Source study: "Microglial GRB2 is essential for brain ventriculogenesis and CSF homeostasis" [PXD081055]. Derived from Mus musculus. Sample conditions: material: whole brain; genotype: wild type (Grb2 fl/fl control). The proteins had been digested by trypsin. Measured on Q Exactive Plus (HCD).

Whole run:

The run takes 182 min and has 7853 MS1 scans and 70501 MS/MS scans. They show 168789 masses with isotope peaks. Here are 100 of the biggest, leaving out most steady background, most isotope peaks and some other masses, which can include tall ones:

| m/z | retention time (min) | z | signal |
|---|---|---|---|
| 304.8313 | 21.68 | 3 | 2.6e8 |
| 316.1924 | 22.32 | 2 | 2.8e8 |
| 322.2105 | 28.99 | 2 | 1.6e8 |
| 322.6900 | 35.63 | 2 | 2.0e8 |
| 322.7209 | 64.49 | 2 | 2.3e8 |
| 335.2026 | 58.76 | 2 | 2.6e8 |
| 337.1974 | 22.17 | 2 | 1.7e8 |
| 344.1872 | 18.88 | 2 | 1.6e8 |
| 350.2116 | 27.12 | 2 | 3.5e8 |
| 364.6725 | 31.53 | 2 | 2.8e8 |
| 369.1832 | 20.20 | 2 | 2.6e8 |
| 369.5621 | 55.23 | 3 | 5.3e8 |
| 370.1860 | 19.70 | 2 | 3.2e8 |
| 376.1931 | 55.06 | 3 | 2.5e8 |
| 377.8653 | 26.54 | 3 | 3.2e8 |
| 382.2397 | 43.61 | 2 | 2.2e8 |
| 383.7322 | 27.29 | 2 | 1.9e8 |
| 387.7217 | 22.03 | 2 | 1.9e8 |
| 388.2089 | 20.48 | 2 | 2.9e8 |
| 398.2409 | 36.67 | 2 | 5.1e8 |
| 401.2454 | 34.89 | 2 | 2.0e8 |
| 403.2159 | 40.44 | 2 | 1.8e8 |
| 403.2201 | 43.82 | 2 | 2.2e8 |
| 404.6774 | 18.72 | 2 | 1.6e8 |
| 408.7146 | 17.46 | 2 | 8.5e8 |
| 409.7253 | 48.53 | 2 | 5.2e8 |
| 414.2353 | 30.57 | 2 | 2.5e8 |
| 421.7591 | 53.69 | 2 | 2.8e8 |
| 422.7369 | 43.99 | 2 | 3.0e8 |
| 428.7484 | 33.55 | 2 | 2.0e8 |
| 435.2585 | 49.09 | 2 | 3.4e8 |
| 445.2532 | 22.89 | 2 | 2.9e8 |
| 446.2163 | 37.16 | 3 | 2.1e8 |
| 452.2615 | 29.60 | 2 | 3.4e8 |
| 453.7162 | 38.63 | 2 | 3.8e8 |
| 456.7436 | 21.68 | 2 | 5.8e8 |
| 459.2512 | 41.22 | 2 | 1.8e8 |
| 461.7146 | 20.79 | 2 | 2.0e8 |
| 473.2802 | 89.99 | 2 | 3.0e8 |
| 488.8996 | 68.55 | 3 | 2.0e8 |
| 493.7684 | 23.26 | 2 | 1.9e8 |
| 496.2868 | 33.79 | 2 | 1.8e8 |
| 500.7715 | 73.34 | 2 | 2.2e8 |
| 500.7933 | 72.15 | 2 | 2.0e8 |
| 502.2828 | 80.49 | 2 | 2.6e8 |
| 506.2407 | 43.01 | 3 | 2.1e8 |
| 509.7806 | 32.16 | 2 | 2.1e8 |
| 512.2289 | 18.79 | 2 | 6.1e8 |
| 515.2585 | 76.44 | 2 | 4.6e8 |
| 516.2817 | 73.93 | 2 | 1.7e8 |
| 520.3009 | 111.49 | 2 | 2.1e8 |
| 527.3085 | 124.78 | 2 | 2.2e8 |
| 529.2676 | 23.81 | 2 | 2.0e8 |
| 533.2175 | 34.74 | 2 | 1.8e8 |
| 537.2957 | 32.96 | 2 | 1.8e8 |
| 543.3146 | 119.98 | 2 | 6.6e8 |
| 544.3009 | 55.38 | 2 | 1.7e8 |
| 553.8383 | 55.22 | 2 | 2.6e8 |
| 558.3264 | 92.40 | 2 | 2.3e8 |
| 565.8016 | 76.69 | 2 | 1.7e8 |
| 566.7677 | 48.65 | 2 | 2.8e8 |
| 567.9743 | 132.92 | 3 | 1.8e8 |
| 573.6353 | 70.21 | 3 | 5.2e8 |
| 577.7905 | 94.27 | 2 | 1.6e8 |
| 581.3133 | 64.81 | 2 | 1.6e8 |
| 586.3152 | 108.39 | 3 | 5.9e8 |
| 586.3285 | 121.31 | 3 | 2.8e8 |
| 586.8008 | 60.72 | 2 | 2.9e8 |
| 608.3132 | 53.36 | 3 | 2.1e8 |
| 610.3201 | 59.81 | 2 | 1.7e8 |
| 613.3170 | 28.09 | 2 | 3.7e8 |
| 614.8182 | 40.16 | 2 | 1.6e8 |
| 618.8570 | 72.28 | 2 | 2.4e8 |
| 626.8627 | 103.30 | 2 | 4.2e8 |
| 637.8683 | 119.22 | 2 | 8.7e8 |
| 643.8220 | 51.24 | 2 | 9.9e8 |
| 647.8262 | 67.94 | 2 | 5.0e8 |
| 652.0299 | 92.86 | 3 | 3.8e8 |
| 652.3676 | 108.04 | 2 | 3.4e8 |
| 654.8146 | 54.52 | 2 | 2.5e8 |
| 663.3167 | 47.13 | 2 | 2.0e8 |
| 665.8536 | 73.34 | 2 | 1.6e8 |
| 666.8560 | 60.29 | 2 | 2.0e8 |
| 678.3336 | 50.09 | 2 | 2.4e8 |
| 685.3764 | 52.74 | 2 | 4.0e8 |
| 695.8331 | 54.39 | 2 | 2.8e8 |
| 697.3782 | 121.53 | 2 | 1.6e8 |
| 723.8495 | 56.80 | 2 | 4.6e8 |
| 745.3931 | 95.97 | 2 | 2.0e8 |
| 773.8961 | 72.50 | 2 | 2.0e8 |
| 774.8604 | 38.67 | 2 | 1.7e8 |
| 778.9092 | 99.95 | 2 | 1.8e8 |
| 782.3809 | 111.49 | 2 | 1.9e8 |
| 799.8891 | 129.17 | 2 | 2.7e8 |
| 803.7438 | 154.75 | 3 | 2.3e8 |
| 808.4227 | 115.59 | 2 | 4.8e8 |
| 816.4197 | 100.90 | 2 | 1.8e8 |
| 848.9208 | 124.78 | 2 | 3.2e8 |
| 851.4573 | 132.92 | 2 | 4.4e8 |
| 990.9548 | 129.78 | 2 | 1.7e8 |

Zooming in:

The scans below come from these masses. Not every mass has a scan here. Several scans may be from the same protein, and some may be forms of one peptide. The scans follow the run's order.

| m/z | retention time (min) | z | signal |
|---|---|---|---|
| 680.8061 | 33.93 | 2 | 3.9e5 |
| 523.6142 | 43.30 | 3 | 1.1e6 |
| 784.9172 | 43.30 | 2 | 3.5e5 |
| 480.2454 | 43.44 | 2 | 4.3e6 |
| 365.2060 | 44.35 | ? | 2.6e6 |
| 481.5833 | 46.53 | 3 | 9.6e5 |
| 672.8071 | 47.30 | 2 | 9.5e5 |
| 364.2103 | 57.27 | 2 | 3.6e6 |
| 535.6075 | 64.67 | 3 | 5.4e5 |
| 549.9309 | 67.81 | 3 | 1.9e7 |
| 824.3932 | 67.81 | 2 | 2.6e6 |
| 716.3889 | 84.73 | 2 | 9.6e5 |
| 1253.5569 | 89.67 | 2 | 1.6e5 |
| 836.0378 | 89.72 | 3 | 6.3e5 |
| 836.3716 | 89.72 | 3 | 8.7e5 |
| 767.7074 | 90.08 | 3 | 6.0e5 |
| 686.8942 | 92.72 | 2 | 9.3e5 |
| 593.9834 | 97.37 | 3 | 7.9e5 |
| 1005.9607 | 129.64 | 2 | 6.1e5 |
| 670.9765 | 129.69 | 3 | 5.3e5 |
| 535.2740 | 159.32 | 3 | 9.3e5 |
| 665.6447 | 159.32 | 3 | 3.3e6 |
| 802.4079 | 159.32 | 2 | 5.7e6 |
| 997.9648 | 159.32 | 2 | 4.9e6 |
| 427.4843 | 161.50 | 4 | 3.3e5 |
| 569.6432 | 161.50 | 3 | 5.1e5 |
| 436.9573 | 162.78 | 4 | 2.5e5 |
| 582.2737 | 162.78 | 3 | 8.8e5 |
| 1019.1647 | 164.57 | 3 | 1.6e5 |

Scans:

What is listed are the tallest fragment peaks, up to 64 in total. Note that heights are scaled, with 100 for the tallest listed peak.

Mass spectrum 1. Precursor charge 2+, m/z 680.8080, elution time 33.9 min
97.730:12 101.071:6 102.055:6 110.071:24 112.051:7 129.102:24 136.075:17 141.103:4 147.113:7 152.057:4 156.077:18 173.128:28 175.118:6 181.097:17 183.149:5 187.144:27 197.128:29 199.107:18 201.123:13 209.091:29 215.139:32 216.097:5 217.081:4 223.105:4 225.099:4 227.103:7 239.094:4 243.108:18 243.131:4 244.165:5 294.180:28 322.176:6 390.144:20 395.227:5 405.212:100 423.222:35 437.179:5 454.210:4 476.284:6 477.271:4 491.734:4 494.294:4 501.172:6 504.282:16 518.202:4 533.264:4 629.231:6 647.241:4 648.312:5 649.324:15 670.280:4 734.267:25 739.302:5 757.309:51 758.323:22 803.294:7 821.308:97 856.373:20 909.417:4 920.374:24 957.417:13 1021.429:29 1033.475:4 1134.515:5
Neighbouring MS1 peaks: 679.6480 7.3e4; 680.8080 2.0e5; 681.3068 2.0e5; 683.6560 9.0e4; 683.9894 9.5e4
Peak identities:
immonium Q	101.071
a1	102.055
immonium H	110.071
y1	156.077
a2	199.107
b2-H2O	209.091
y2-H2O	225.099
b2	227.103
y2	243.108
b3-H2O	322.176
y3	390.144
b4-H2O	423.222
y4-NH3	501.172
y4	518.202
y5-H2O	629.231
y5	647.241
y6-CH4SO	670.280
y6	734.267
y7-CH4SO	757.309
y7-H2O	803.294
y7	821.308
y8-CH4SO	856.373
y8	920.374
y9	1021.429
y10	1134.515
Best hit: EPITVSSEQM(+15.99)SH
Certainty: 99%
Other contenders: none

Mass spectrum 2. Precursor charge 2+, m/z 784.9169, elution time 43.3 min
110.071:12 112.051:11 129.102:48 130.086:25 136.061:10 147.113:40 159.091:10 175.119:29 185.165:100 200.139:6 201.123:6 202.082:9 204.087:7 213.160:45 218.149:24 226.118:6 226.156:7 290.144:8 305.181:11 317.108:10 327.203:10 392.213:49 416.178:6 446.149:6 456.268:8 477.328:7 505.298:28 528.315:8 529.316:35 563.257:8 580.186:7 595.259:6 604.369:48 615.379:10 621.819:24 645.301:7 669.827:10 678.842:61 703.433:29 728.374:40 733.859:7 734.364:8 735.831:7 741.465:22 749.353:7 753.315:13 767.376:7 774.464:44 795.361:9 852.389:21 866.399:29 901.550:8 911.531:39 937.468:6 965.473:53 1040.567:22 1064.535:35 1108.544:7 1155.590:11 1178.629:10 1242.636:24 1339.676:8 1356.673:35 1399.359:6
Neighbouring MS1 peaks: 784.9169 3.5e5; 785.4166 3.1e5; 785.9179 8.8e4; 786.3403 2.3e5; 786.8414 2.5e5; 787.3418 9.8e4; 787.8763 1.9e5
Peak identities:
immonium H	110.071
y1-H2O	129.102
y1-NH3	130.086
y1	147.113
a2	185.165
y2-H2O	200.139
y2-NH3	201.123
NS internal	202.082
b2	213.160
y2	218.149
y3	305.181
NSD internal	317.108
b3	327.203
y4	392.213
VNSD internal	416.178
NSDE internal	446.149
y9²⁺	456.268
y5	505.298
y6	604.369
y12²⁺	621.819
y13²⁺	678.842
y7	703.433
y14²⁺	728.374
y8	774.464
b7	795.361
b8	866.399
y9	911.531
a9	937.468
b9	965.473
y10	1040.567
b10	1064.535
y11	1155.590
y12	1242.636
y13	1356.673
Best hit: IVNSDEHAVVISSAK
Certainty: 99%
Other contenders: none

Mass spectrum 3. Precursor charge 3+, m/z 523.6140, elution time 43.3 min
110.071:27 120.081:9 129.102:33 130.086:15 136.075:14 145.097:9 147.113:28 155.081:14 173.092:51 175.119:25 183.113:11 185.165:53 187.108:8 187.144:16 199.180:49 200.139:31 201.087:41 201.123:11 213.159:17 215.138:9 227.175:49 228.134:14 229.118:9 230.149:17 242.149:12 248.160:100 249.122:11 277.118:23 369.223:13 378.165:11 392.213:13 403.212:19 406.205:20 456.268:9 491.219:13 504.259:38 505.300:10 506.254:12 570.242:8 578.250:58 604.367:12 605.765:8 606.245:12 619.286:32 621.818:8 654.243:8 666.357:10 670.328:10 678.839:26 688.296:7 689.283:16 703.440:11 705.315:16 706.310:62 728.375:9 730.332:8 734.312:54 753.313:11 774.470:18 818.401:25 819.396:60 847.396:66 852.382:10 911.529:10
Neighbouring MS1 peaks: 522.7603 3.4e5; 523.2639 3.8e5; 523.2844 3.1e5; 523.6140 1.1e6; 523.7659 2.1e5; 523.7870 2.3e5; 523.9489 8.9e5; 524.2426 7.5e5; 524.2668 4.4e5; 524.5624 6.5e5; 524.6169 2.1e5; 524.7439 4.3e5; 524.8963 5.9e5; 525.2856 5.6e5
The same neutral mass as scan 2, at another charge and at about the same time. Recurring here: scan 2's y6, y7, y8, y9, y9²⁺, y12²⁺, y13²⁺ and y14²⁺.
Peak identities:
immonium H	110.071
y1-H2O	129.102
y1-NH3	130.086
y1	147.113
a2	185.165
y2-H2O	200.139
y2-NH3	201.123
b2	213.159
y4	392.213
y9²⁺	456.268
y5	505.300
y6	604.367
y12²⁺	621.818
y13-NH3²⁺	670.328
y13²⁺	678.839
y7	703.440
y14²⁺	728.375
y8	774.470
y9	911.529
Best hit: IVNSDEHAVVISSAK
Certainty: 99%
Other contenders: none
Likely interfering peptide: AELDDTPMR [z=2] - y1 175.119, b2 201.087, y3 403.212, y4 504.259, y5 619.286, y6 734.312, y7 847.396

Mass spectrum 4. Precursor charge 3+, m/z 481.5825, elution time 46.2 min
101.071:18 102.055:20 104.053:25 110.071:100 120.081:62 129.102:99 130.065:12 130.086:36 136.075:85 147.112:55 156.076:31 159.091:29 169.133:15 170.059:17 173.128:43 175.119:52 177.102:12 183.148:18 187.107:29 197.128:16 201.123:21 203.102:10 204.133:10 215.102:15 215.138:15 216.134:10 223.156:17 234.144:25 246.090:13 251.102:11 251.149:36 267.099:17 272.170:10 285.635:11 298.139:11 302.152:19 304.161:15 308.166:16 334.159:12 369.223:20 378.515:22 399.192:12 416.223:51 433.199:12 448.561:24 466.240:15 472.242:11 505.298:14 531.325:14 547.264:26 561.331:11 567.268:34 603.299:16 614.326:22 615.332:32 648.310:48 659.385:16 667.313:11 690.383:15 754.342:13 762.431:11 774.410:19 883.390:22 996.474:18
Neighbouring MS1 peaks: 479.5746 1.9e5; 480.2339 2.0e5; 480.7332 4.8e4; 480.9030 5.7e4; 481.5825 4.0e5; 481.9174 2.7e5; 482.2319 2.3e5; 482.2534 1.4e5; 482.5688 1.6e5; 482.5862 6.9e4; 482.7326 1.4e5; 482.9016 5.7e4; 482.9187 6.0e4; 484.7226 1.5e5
Peak identities:
immonium E	102.055
immonium H	110.071
a2	169.133
y1	175.119
b2	197.128
y4²⁺	285.635
y2	304.161
y5²⁺	334.159
y9³⁺	378.515
y3	433.199
y11³⁺	448.561
y9²⁺	567.268
y5	667.313
y6	754.342
y7	883.390
y8	996.474
Best hit: VPLHLESPHEER
Certainty: 99%
Other contenders: none

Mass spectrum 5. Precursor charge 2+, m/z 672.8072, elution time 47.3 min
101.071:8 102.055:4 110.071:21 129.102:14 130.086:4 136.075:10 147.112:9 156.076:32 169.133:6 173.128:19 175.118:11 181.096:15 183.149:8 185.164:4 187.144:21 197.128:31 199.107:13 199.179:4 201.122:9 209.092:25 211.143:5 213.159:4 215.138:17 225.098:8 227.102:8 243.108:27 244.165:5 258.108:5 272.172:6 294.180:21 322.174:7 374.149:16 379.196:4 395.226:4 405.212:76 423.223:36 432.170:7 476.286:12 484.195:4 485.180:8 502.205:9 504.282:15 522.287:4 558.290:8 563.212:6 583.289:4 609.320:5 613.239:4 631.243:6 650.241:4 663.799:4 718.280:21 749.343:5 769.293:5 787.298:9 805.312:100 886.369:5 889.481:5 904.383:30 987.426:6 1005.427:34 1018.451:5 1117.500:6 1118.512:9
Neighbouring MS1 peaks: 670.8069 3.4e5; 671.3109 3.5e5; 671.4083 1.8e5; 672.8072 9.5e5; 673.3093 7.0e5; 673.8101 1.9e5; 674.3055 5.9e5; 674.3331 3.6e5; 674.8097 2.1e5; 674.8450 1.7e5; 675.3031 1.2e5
Compared with scan 1, this peptide measures about 16.00 Da lighter. The peaks in common include that scan's b2, y1 and y2. Moved by the same mass: that scan's y3 to 374.149, y4 to 502.205, y5 to 631.243, y6 to 718.280, y7 to 805.312.
Peak identities:
immonium Q	101.071
a1	102.055
immonium H	110.071
y1	156.076
TV-CO internal	173.128
PI-CO internal	183.149
IT-CO internal	187.144
IT-H2O internal	197.128
a2	199.107
TV internal	201.122
b2-H2O	209.092
PI internal	211.143
IT internal	215.138
y2-H2O	225.098
b2	227.102
y2	243.108
EQ internal	258.108
b3-H2O	322.174
y3	374.149
b4-H2O	423.223
SSEQ internal	432.170
y4-H2O	484.195
y4-NH3	485.180
y4	502.205
b5-H2O	522.287
b6-H2O	609.320
y5-H2O	613.239
y5	631.243
precursor-H2O²⁺	663.799
y6	718.280
y7-H2O	787.298
y7	805.312
y8-H2O	886.369
y8	904.383
y9-H2O	987.426
y9	1005.427
y10	1118.512
Best hit: EPITVSSEQMSH
Certainty: 99%
Other contenders: none

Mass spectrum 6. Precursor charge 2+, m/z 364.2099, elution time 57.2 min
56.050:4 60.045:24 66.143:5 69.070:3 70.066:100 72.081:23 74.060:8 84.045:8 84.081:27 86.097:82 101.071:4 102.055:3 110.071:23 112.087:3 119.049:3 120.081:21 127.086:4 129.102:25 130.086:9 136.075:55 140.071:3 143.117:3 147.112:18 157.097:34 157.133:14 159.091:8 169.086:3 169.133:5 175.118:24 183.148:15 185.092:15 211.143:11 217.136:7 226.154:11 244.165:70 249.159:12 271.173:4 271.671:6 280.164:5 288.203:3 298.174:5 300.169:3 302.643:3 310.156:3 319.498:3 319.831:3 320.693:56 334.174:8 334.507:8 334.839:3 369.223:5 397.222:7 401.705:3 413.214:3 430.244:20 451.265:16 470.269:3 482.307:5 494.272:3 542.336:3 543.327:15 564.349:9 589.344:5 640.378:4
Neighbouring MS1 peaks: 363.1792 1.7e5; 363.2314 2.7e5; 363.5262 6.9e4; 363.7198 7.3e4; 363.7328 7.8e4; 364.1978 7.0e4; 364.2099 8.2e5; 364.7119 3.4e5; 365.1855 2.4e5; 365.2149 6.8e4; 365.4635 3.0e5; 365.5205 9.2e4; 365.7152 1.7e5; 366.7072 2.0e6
Peak identities:
a1	60.045
immonium P	70.066
immonium L/I	86.097
immonium R-NH3	112.087
a2	157.097
y1	175.118
PL-CO internal	183.148
b2	185.092
PL internal	211.143
b3-H2O	280.164
b3	298.174
y6²⁺	320.693
y4-NH3	413.214
y4	430.244
y5	543.327
y6	640.378
Best hit: SPLSPAR
Certainty: 85%
Other contenders: none

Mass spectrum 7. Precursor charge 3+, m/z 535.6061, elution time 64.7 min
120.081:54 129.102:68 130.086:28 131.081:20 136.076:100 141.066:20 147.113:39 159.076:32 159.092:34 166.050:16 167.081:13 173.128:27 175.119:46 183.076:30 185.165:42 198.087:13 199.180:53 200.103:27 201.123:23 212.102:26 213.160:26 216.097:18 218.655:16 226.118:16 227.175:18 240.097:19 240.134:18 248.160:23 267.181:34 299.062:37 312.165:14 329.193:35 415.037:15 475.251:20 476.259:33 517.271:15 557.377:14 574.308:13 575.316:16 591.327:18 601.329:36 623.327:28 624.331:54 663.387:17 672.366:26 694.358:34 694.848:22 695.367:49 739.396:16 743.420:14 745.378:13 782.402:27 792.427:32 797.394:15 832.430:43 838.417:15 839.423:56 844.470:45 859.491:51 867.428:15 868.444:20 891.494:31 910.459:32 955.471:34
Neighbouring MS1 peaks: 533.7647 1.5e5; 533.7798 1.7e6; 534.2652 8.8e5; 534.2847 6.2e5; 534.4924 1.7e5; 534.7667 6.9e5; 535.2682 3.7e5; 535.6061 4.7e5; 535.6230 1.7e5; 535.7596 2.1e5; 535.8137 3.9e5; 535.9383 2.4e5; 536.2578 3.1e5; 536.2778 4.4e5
Peak identities:
immonium F	120.081
y1-H2O	129.102
y1-NH3	130.086
y1	147.113
immonium W	159.092
b2-NH3	183.076
b2	200.103
y5-H2O	517.271
y6	663.387
y12-H2O²⁺	694.358
y12-NH3²⁺	694.848
y7	792.427
y8	891.494
Best hit: AQQEAWVEKPSFGK
Certainty: 90%
Other contenders: none

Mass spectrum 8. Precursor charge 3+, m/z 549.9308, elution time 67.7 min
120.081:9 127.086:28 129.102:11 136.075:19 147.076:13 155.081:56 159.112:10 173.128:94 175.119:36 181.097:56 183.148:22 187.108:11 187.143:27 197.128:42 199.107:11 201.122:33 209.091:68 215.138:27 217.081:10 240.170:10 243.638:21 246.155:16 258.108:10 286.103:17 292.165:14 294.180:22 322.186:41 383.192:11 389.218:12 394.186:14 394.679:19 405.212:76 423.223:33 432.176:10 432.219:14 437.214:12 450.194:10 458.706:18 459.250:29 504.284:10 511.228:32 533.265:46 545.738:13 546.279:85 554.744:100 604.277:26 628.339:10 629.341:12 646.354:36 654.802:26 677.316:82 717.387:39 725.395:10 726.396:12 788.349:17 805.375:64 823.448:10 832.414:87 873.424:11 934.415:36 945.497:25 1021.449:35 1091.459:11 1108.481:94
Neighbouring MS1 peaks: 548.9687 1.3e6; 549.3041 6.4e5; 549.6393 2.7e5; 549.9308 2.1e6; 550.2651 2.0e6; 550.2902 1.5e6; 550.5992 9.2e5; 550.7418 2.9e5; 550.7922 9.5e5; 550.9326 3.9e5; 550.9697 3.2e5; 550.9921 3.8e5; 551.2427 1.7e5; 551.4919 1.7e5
Against scan 5, the neutral mass is about 303.17 Da heavier. Moved by the same mass: that scan's y2 to 546.279 (y4 here), y3 to 677.316 (y5 here), y4 to 805.375 (y6 here), y5 to 934.415 (y7 here), y6 to 1021.449 (y8 here).
Peak identities:
immonium F	120.081
VS-CO internal	159.112
TV-CO internal	173.128
y1	175.119
VS internal	187.108
IT-CO internal	187.143
IT-H2O internal	197.128
a2	199.107
TV internal	201.122
b2-H2O	209.091
IT internal	215.138
SE internal	217.081
EQ internal	258.108
y2	322.186
y6-H2O²⁺	394.186
y6-NH3²⁺	394.679
b4-H2O	423.223
y7-H2O²⁺	458.706
y8²⁺	511.228
y9-H2O²⁺	545.738
y4	546.279
y9²⁺	554.744
y10²⁺	604.277
y11²⁺	654.802
y5	677.316
y6-NH3	788.349
y6	805.375
y7	934.415
y8	1021.449
y9-NH3	1091.459
y9	1108.481
Best hit: EPITVSSEQMSHFR
Certainty: 99%
Other contenders: none

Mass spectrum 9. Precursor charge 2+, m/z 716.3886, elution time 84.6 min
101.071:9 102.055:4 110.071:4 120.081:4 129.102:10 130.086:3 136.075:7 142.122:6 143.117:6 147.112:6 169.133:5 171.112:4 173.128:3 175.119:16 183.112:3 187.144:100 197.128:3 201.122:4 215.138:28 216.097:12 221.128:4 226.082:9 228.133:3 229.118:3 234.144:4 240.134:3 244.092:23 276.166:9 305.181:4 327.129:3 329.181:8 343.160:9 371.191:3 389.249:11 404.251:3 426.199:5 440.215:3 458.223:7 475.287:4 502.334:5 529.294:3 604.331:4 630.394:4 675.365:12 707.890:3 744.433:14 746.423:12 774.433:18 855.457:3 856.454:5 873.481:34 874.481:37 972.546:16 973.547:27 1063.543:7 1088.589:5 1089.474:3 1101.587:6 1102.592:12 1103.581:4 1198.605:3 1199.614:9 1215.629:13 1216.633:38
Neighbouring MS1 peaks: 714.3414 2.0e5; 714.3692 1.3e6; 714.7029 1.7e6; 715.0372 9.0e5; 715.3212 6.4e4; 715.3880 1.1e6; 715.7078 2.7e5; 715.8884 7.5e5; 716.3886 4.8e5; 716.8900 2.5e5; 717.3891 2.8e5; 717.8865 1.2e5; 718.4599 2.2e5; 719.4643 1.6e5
Peak identities:
immonium E	102.055
y1-H2O	129.102
y1-NH3	130.086
y1	147.112
a2	187.144
b2-H2O	197.128
b2	215.138
y2	234.144
y3	305.181
y7-H2O²⁺	329.181
VAEA internal	371.191
y4	404.251
b4-H2O	440.215
b4	458.223
y5	475.287
y6	604.331
y7	675.365
y8	774.433
y11	1088.589
y12-H2O	1199.614
Best hit: TLENTVVAEAVASK
Certainty: 99%
Other contenders: none

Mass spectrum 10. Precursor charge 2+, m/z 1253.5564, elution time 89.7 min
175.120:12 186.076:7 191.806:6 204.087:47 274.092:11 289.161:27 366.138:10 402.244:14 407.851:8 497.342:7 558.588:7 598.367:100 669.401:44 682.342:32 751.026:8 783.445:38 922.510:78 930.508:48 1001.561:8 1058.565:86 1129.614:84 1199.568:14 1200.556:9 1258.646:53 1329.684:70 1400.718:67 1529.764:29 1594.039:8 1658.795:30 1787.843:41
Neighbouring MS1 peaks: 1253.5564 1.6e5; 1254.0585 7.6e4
Peak identities:
y1	175.120
y2	289.161
y3	402.244
y5	598.367
y6	669.401
y7	783.445
y8	930.508
y9	1001.561
y10	1058.565
y11	1129.614
y12	1258.646
y13	1329.684
y14	1400.718
y15	1529.764
y16	1658.795
y17	1787.843
Best hit: SDSENGEEEEAAEAGAFNAPVINR
Certainty: 99%
Other contenders: none

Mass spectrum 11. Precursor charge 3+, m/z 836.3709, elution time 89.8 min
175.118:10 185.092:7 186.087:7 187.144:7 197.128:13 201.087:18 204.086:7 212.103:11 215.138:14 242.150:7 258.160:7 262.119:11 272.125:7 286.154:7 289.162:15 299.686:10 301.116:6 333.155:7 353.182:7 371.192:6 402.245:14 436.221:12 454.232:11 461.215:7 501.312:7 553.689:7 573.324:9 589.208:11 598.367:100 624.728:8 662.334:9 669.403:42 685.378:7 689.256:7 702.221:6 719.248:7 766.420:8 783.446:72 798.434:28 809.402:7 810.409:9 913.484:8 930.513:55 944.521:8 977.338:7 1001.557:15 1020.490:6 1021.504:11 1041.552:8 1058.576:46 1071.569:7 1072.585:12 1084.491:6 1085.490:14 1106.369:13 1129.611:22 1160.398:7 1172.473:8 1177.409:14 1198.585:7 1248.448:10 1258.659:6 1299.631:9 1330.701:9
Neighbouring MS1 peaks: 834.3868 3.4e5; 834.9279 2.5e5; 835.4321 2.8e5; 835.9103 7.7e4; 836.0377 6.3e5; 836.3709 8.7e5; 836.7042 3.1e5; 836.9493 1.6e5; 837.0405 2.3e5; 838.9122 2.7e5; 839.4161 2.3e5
Peak identities:
y1	175.118
NA internal	186.087
PV internal	197.128
EA internal	201.087
FN internal	262.119
EAA internal	272.125
y2	289.162
y5²⁺	299.686
ENG internal	301.116
AFN internal	333.155
y3	402.245
y4	501.312
y5	598.367
y6	669.403
b7-NH3	702.221
b7	719.248
y7-NH3	766.420
y7	783.446
y8-NH3	913.484
y8	930.513
b9	977.338
y9	1001.557
y10-NH3	1041.552
y10	1058.576
b10	1106.369
y11	1129.611
b11	1177.409
b12	1248.448
y12	1258.659
Best hit: SDSENGEEEEAAEAGAFNAPVINR as its M+1 isotope
Certainty: 99%
Other contenders: none

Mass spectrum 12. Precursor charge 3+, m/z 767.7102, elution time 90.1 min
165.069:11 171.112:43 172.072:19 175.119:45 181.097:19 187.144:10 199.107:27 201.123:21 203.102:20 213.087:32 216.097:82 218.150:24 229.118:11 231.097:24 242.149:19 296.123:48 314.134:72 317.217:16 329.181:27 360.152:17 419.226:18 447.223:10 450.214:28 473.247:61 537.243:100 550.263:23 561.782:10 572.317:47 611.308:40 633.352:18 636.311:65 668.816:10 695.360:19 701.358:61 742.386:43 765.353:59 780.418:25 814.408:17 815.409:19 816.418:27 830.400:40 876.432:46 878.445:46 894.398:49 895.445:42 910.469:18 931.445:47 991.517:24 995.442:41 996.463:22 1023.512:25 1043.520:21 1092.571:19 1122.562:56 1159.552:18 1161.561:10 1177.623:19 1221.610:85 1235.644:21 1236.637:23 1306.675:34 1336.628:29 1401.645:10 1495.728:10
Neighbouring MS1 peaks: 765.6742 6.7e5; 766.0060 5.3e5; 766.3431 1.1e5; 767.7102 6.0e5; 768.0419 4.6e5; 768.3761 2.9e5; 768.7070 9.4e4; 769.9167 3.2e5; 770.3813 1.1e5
Peak identities:
y1	175.119
b2	216.097
b3	329.181
b8-NH3²⁺	447.223
y3	450.214
y4-CH4SO	473.247
y4	537.243
b10²⁺	561.782
y5-CH4SO	572.317
y5	636.311
b13-H2O²⁺	695.360
y6-CH4SO	701.358
b6	742.386
y6	765.353
y7-CH4SO	830.400
y7	894.398
b8	910.469
y8-CH4SO	931.445
y8	995.442
y18²⁺	1043.520
b10	1122.562
y10-H2O	1161.561
b11	1235.644
b11 iso1	1236.637
b12	1306.675
y14-CH4SO	1495.728
Best hit: TNLYIHPAPDLATEEVSQM(+15.99)R
Certainty: 99%
Other contenders: none

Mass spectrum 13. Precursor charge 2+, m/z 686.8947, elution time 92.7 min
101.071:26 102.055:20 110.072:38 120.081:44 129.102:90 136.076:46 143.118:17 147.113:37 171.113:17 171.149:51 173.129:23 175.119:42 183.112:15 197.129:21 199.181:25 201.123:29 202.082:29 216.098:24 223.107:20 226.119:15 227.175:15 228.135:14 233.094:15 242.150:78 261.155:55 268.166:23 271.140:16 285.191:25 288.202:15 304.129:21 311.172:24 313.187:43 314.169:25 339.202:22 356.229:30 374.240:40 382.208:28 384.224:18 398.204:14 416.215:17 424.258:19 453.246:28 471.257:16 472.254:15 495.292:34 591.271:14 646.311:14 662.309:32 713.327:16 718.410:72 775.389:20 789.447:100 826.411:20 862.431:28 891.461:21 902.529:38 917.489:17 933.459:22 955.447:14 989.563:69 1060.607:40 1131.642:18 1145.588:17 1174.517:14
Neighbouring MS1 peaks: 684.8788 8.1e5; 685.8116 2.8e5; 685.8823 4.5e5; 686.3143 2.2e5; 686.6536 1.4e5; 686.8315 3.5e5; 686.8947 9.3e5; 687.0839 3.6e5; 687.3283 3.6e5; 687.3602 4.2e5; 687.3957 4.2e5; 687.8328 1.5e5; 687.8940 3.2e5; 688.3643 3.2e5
Peak identities:
a2	101.071
y1-H2O	129.102
y1	147.113
AGS internal	216.098
b3	242.150
y2	261.155
a4	285.191
b4	313.187
y3-H2O	356.229
y3	374.240
b5	384.224
b6-H2O	453.246
b6	471.257
y7	718.410
y8	789.447
y9	902.529
y10	989.563
y11	1060.607
y12	1131.642
Best hit: AGLAASIAGSSIINK
Certainty: 99%
Other contenders: none

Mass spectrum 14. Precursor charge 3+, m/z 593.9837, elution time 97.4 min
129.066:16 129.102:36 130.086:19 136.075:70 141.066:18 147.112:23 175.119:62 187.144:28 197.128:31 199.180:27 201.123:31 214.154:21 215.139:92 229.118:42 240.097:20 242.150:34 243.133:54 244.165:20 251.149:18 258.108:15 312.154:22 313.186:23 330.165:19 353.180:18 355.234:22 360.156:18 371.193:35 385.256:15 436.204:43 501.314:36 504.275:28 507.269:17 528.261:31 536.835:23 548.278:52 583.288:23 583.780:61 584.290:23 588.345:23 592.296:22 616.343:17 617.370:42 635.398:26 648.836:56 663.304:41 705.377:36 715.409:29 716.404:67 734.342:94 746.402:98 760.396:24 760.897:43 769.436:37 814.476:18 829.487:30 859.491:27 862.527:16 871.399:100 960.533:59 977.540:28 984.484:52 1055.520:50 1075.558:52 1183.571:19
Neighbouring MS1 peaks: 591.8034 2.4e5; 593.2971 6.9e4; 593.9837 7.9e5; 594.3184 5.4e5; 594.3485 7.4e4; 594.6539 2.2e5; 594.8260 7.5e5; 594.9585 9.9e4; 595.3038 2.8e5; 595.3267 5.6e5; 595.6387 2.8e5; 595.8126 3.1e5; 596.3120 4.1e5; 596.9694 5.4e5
Peak identities:
y1	175.119
QL-CO internal	214.154
a2	215.139
EQ-H2O internal	240.097
QL internal	242.150
b2	243.133
LH internal	251.149
EQ internal	258.108
LQA internal	313.186
b3-H2O	353.180
QLL internal	355.234
b3	371.193
y8²⁺	436.204
y10²⁺	528.261
y5	548.278
y11-H2O²⁺	583.288
y11-NH3²⁺	583.780
y11²⁺	592.296
y12²⁺	648.836
y6	663.304
y13²⁺	705.377
y7	734.342
y14-H2O²⁺	760.396
y14-NH3²⁺	760.897
y8	871.399
y9	984.484
y10	1055.520
y11	1183.571
Best hit: LEQLLQALHADSQASR
Certainty: 99%
Other contenders: none
Likely interfering peptide: ANPGSDFIYVVDTRPK [z=3] - y1 147.112, y2 244.165, y4 501.314, y5 616.343, y6 715.409, y7 814.476, y8 977.540

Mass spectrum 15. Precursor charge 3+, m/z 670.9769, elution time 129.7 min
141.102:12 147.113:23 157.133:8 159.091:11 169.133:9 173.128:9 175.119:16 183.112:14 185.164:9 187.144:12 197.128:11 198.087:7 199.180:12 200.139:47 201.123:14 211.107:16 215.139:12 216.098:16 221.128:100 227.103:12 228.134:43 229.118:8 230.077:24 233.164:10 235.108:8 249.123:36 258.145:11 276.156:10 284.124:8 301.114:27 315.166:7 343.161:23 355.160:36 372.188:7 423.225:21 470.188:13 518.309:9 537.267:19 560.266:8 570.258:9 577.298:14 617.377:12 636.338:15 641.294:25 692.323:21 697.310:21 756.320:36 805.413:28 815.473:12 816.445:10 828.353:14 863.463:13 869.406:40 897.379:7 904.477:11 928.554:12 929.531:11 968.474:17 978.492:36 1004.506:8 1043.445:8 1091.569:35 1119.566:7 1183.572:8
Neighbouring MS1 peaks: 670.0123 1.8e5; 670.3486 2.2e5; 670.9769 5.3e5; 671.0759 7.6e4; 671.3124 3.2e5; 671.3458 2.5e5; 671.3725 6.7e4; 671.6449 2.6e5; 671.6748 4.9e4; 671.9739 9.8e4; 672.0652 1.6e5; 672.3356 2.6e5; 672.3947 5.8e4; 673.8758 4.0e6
Peak identities:
y1	147.113
a2	200.139
b2-NH3	211.107
b2	228.134
y2-H2O	258.145
y2	276.156
a3	315.166
b3	343.161
PEQ internal	355.160
y3	423.225
DPEQ internal	470.188
y4	570.258
y5-CH4SO	577.298
y5	641.294
y6-CH4SO	692.323
b6	697.310
y6	756.320
y7-CH4SO	805.413
b7	828.353
y7	869.406
b8-H2O	897.379
y8-CH4SO	904.477
y8	968.474
b9	1043.445
y10-CH4SO	1119.566
y10	1183.572
Best hit: NLDPEQMSQVLDAM(+15.99)FEK
Certainty: 99%
Other contenders: none

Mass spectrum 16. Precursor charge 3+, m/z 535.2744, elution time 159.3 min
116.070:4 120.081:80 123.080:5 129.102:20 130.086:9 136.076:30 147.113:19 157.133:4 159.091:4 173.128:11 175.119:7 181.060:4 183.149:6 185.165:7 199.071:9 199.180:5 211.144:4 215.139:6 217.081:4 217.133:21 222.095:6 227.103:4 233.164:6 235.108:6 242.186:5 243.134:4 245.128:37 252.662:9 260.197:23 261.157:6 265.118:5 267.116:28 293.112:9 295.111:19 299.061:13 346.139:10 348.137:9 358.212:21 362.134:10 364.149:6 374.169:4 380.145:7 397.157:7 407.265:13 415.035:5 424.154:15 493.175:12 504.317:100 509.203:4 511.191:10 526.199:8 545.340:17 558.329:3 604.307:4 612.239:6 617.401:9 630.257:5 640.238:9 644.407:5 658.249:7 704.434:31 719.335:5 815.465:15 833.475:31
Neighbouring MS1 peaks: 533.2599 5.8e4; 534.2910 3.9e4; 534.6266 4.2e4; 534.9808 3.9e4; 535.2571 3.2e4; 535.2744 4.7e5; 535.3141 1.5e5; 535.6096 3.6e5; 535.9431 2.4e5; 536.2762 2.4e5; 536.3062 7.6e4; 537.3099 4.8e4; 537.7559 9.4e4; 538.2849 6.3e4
Peak identities:
immonium F	120.081
y1-H2O	129.102
y1-NH3	130.086
immonium Y	136.076
y1	147.113
LP-CO internal	183.149
ES-H2O internal	199.071
LP internal	211.144
IE-CO internal	215.139
ES internal	217.081
PF-CO internal	217.133
FI-CO internal	233.164
SF internal	235.108
y2-H2O	242.186
IE internal	243.134
PF internal	245.128
y4²⁺	252.662
y2	260.197
FI internal	261.157
YE-CO internal	265.118
a2	267.116
YE internal	293.112
b2	295.111
ESF-H2O internal	346.139
LPF internal	358.212
YES-H2O internal	362.134
ESF internal	364.149
YES internal	380.145
y3	407.265
b3	424.154
b4-H2O	493.175
y4	504.317
b4	511.191
y5	617.401
a5	630.257
b5-H2O	640.238
b5	658.249
y6	704.434
y7-H2O	815.465
y7	833.475
Best hit: MYESFIESLPFLK
Certainty: 99%
Other contenders: none

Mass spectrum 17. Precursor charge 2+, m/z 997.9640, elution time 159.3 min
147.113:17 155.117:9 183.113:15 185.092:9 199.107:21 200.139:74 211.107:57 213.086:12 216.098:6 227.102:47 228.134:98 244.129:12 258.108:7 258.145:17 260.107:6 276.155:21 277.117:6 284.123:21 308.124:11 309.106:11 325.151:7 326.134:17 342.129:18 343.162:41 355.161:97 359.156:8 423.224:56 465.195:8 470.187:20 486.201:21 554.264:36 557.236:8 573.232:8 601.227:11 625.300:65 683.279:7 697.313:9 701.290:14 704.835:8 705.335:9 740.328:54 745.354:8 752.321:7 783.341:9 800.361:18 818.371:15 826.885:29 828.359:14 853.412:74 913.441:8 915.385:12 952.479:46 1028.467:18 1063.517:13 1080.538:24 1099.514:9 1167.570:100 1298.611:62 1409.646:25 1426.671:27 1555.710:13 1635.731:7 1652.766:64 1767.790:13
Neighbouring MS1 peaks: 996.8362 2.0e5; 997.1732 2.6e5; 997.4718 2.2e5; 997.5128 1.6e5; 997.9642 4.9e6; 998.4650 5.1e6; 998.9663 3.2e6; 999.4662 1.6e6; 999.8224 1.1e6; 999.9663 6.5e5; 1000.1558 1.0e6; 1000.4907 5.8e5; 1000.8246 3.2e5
Relative to scan 15, the neutral mass is about 16.00 Da lighter. The peaks in common include that scan's b2, b3, b6, b7, y1, y2 and y3. Moved by the same mass: scan 15's y4 to 554.264, y5 to 625.300, y6 to 740.328, y7 to 853.412, y8 to 952.479.
Peak identities:
y1	147.113
DP-CO internal	185.092
PE-CO internal	199.107
a2	200.139
b2-NH3	211.107
DP internal	213.086
SQ internal	216.098
PE internal	227.102
b2	228.134
EQ internal	258.108
y2-H2O	258.145
QM internal	260.107
y2	276.155
FE internal	277.117
b3-H2O	325.151
b3-NH3	326.134
DPE internal	342.129
b3	343.162
PEQ internal	355.161
y3	423.224
DPEQ internal	470.187
PEQM internal	486.201
y4	554.264
PEQMS internal	573.232
y5	625.300
b6	697.313
PEQMSQ internal	701.290
y12-H2O²⁺	704.835
y12-H2O²⁺ iso1	705.335
y6	740.328
a7	800.361
y14-NH3²⁺	818.371
y14²⁺	826.885
b7	828.359
y7	853.412
b8	915.385
y8	952.479
y9-NH3	1063.517
y9	1080.538
y10	1167.570
y11	1298.611
y12-NH3	1409.646
y12	1426.671
y13	1555.710
y14-NH3	1635.731
y14	1652.766
y15	1767.790
Best hit: NLDPEQMSQVLDAMFEK
Certainty: 99%
Other contenders: none

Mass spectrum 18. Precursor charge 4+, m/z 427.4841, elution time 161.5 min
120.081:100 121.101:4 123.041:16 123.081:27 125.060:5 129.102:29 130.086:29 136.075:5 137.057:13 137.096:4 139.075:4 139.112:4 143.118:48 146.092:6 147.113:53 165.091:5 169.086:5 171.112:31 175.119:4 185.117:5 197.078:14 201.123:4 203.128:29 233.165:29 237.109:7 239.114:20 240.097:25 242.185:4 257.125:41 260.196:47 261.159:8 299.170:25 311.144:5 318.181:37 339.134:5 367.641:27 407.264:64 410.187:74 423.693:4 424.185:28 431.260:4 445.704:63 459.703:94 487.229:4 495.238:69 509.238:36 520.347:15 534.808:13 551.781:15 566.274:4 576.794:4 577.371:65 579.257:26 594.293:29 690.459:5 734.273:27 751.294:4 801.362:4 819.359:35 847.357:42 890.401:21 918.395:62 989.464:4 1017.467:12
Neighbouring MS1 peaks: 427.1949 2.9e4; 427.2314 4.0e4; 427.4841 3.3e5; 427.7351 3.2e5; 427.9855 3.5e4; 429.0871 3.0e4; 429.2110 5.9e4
Peak identities:
immonium F	120.081
y1-H2O	129.102
y1-NH3	130.086
a2	143.118
y1	147.113
b2	171.112
IF-CO internal	233.165
y2-H2O	242.185
QQ internal	257.125
y2	260.196
IF internal	261.159
b3	299.170
GIF internal	318.181
y3	407.264
y4	520.347
y5	577.371
y6	690.459
b7	734.273
a8	819.359
b8	847.357
a9	890.401
b9	918.395
a10	989.464
b10	1017.467
Best hit: AVQQPDGLAVLGIFLK with a calcium ion in place of two protons (+37.947 Da) (unlocalised)
Certainty: 90%
Other contenders: none

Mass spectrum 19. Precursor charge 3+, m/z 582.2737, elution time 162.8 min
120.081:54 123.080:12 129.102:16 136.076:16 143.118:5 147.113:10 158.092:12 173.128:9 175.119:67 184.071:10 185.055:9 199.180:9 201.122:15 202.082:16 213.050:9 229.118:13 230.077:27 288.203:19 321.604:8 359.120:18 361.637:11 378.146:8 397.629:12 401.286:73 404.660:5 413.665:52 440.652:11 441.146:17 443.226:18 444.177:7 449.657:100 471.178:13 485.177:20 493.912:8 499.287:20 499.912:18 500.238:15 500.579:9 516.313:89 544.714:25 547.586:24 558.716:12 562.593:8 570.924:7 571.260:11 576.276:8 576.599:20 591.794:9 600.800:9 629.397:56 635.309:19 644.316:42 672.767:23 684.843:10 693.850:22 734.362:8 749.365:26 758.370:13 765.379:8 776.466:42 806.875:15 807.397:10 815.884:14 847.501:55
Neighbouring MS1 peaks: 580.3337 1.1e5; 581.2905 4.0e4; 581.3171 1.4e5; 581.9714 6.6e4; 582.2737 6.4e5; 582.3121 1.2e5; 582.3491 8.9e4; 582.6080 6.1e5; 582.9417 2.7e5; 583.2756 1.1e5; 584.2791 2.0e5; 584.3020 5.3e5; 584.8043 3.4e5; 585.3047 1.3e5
Peak identities:
immonium F	120.081
y1-NH3	158.092
SL-CO internal	173.128
y1	175.119
SL internal	201.122
a2	202.082
b2-NH3	213.050
EV internal	229.118
b2	230.077
y2	288.203
b3	359.120
y3	401.286
y4-NH3	499.287
y4	516.313
precursor-NH3³⁺	576.599
y10-H2O²⁺	591.794
y10²⁺	600.800
y5	629.397
y11-H2O²⁺	635.309
y11²⁺	644.316
y12-H2O²⁺	684.843
y12²⁺	693.850
y13-H2O²⁺	749.365
y13²⁺	758.370
y6	776.466
y14-H2O²⁺	806.875
y14²⁺	815.884
y7	847.501
Best hit: NDEVSSLDAFLDLIR with a calcium ion in place of two protons (+37.947 Da) (unlocalised)
Certainty: 90%
Other contenders: none

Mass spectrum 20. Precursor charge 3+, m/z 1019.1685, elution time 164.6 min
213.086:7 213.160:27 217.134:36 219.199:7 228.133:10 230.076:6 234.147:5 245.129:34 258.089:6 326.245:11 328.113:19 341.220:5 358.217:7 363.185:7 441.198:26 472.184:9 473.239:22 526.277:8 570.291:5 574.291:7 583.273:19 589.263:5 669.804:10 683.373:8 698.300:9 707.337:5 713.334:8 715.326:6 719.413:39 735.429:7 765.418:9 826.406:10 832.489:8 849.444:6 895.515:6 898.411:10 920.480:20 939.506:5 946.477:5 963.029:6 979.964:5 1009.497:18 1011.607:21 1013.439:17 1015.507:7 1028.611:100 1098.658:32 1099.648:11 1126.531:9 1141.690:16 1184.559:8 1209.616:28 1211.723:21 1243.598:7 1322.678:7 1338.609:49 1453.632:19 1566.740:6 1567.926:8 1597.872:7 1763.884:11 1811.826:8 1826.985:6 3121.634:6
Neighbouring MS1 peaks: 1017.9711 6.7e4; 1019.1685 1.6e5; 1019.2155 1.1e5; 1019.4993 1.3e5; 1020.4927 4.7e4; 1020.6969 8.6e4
Peak identities:
a2	217.134
b2	245.129
DPD internal	328.113
b3	358.217
y3	363.185
y8-NH3²⁺	441.198
IDPF internal	473.239
b5-NH3	526.277
PFIDP internal	570.291
y5	583.273
y12²⁺	669.804
y6	698.300
y8	898.411
y9	1013.439
y10	1126.531
y12	1338.609
y13	1453.632
y14	1566.740
Best hit: MLLANIDPFGATPFIDPDLDSLDGYSEK as its M+1 isotope
Certainty: 85%
Other contenders: none

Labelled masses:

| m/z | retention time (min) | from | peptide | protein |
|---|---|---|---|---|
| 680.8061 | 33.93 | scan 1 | EPITVSSEQM(+15.99)SH | Ca2 |
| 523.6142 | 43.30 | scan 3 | IVNSDEHAVVISSAK | Dgkh |
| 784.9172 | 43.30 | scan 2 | IVNSDEHAVVISSAK | Dgkh |
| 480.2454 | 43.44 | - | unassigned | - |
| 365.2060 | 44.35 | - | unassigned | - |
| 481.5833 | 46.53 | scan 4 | VPLHLESPHEER | Dgkh |
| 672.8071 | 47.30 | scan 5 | EPITVSSEQMSH | Ca2 |
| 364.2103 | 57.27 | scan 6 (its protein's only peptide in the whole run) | SPLSPAR | Micall2 (rests on one peptide) |
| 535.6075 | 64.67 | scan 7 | AQQEAWVEKPSFGK | Arhgap44 |
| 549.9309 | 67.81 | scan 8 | EPITVSSEQMSHFR | Ca2 |
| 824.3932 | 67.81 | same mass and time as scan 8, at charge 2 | EPITVSSEQMSHFR | Ca2 |
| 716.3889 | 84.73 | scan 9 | TLENTVVAEAVASK | Dgkh |
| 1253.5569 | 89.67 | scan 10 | SDSENGEEEEAAEAGAFNAPVINR | Prkar2b |
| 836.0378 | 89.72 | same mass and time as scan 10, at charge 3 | SDSENGEEEEAAEAGAFNAPVINR | Prkar2b |
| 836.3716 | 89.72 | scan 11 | SDSENGEEEEAAEAGAFNAPVINR as its M+1 isotope | Prkar2b |
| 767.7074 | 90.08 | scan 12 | TNLYIHPAPDLATEEVSQM(+15.99)R | Dgkh |
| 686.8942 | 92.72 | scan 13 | AGLAASIAGSSIINK | Dgkh |
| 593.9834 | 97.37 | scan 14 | LEQLLQALHADSQASR | Dgkh |
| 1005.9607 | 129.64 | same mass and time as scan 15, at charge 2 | NLDPEQMSQVLDAM(+15.99)FEK | Prkar2b |
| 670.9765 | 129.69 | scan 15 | NLDPEQMSQVLDAM(+15.99)FEK | Prkar2b |
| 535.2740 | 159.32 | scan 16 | MYESFIESLPFLK | Prkar2b |
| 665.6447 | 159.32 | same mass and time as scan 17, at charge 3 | NLDPEQMSQVLDAMFEK | Prkar2b |
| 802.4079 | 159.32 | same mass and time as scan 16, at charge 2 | MYESFIESLPFLK | Prkar2b |
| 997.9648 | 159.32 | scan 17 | NLDPEQMSQVLDAMFEK | Prkar2b |
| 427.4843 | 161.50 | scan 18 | AVQQPDGLAVLGIFLK plus a calcium ion in place of two protons (+37.947 Da), site not determined | Ca2 |
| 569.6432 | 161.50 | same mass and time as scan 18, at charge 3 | AVQQPDGLAVLGIFLK + a calcium ion in place of two protons (+37.947 Da) (site open) | Ca2 |
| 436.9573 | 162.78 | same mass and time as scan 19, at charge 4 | NDEVSSLDAFLDLIR + a calcium ion in place of two protons (+37.947 Da) (site open) | Slc1a2 |
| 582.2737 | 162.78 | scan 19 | NDEVSSLDAFLDLIR with a calcium ion in place of two protons (+37.947 Da) (unlocalised) | Slc1a2 |
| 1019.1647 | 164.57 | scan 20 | MLLANIDPFGATPFIDPDLDSLDGYSEK as its M+1 isotope | Dgkh |

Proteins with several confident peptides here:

- Scans 1, 5, 8 and 18: 3 peptides of Carbonic anhydrase 2 (Ca2, P00920). These scans cover residues 133-148 and 213-226 of its 260 residues.
- Scans 2, 3, 4, 9, 12, 13, 14 and 20: 7 peptides of Diacylglycerol kinase eta (Dgkh, D3YXJ0). These scans cover residues 496-510, 530-543, 551-566, 718-760, 966-985 and 1061-1072 of its 1211 residues.
- Scans 10, 11, 15, 16 and 17: 3 peptides of cAMP-dependent protein kinase type II-beta regulatory subunit (Prkar2b, P31324). These scans cover residues 83-106, 155-171 and 264-276 of its 416 residues.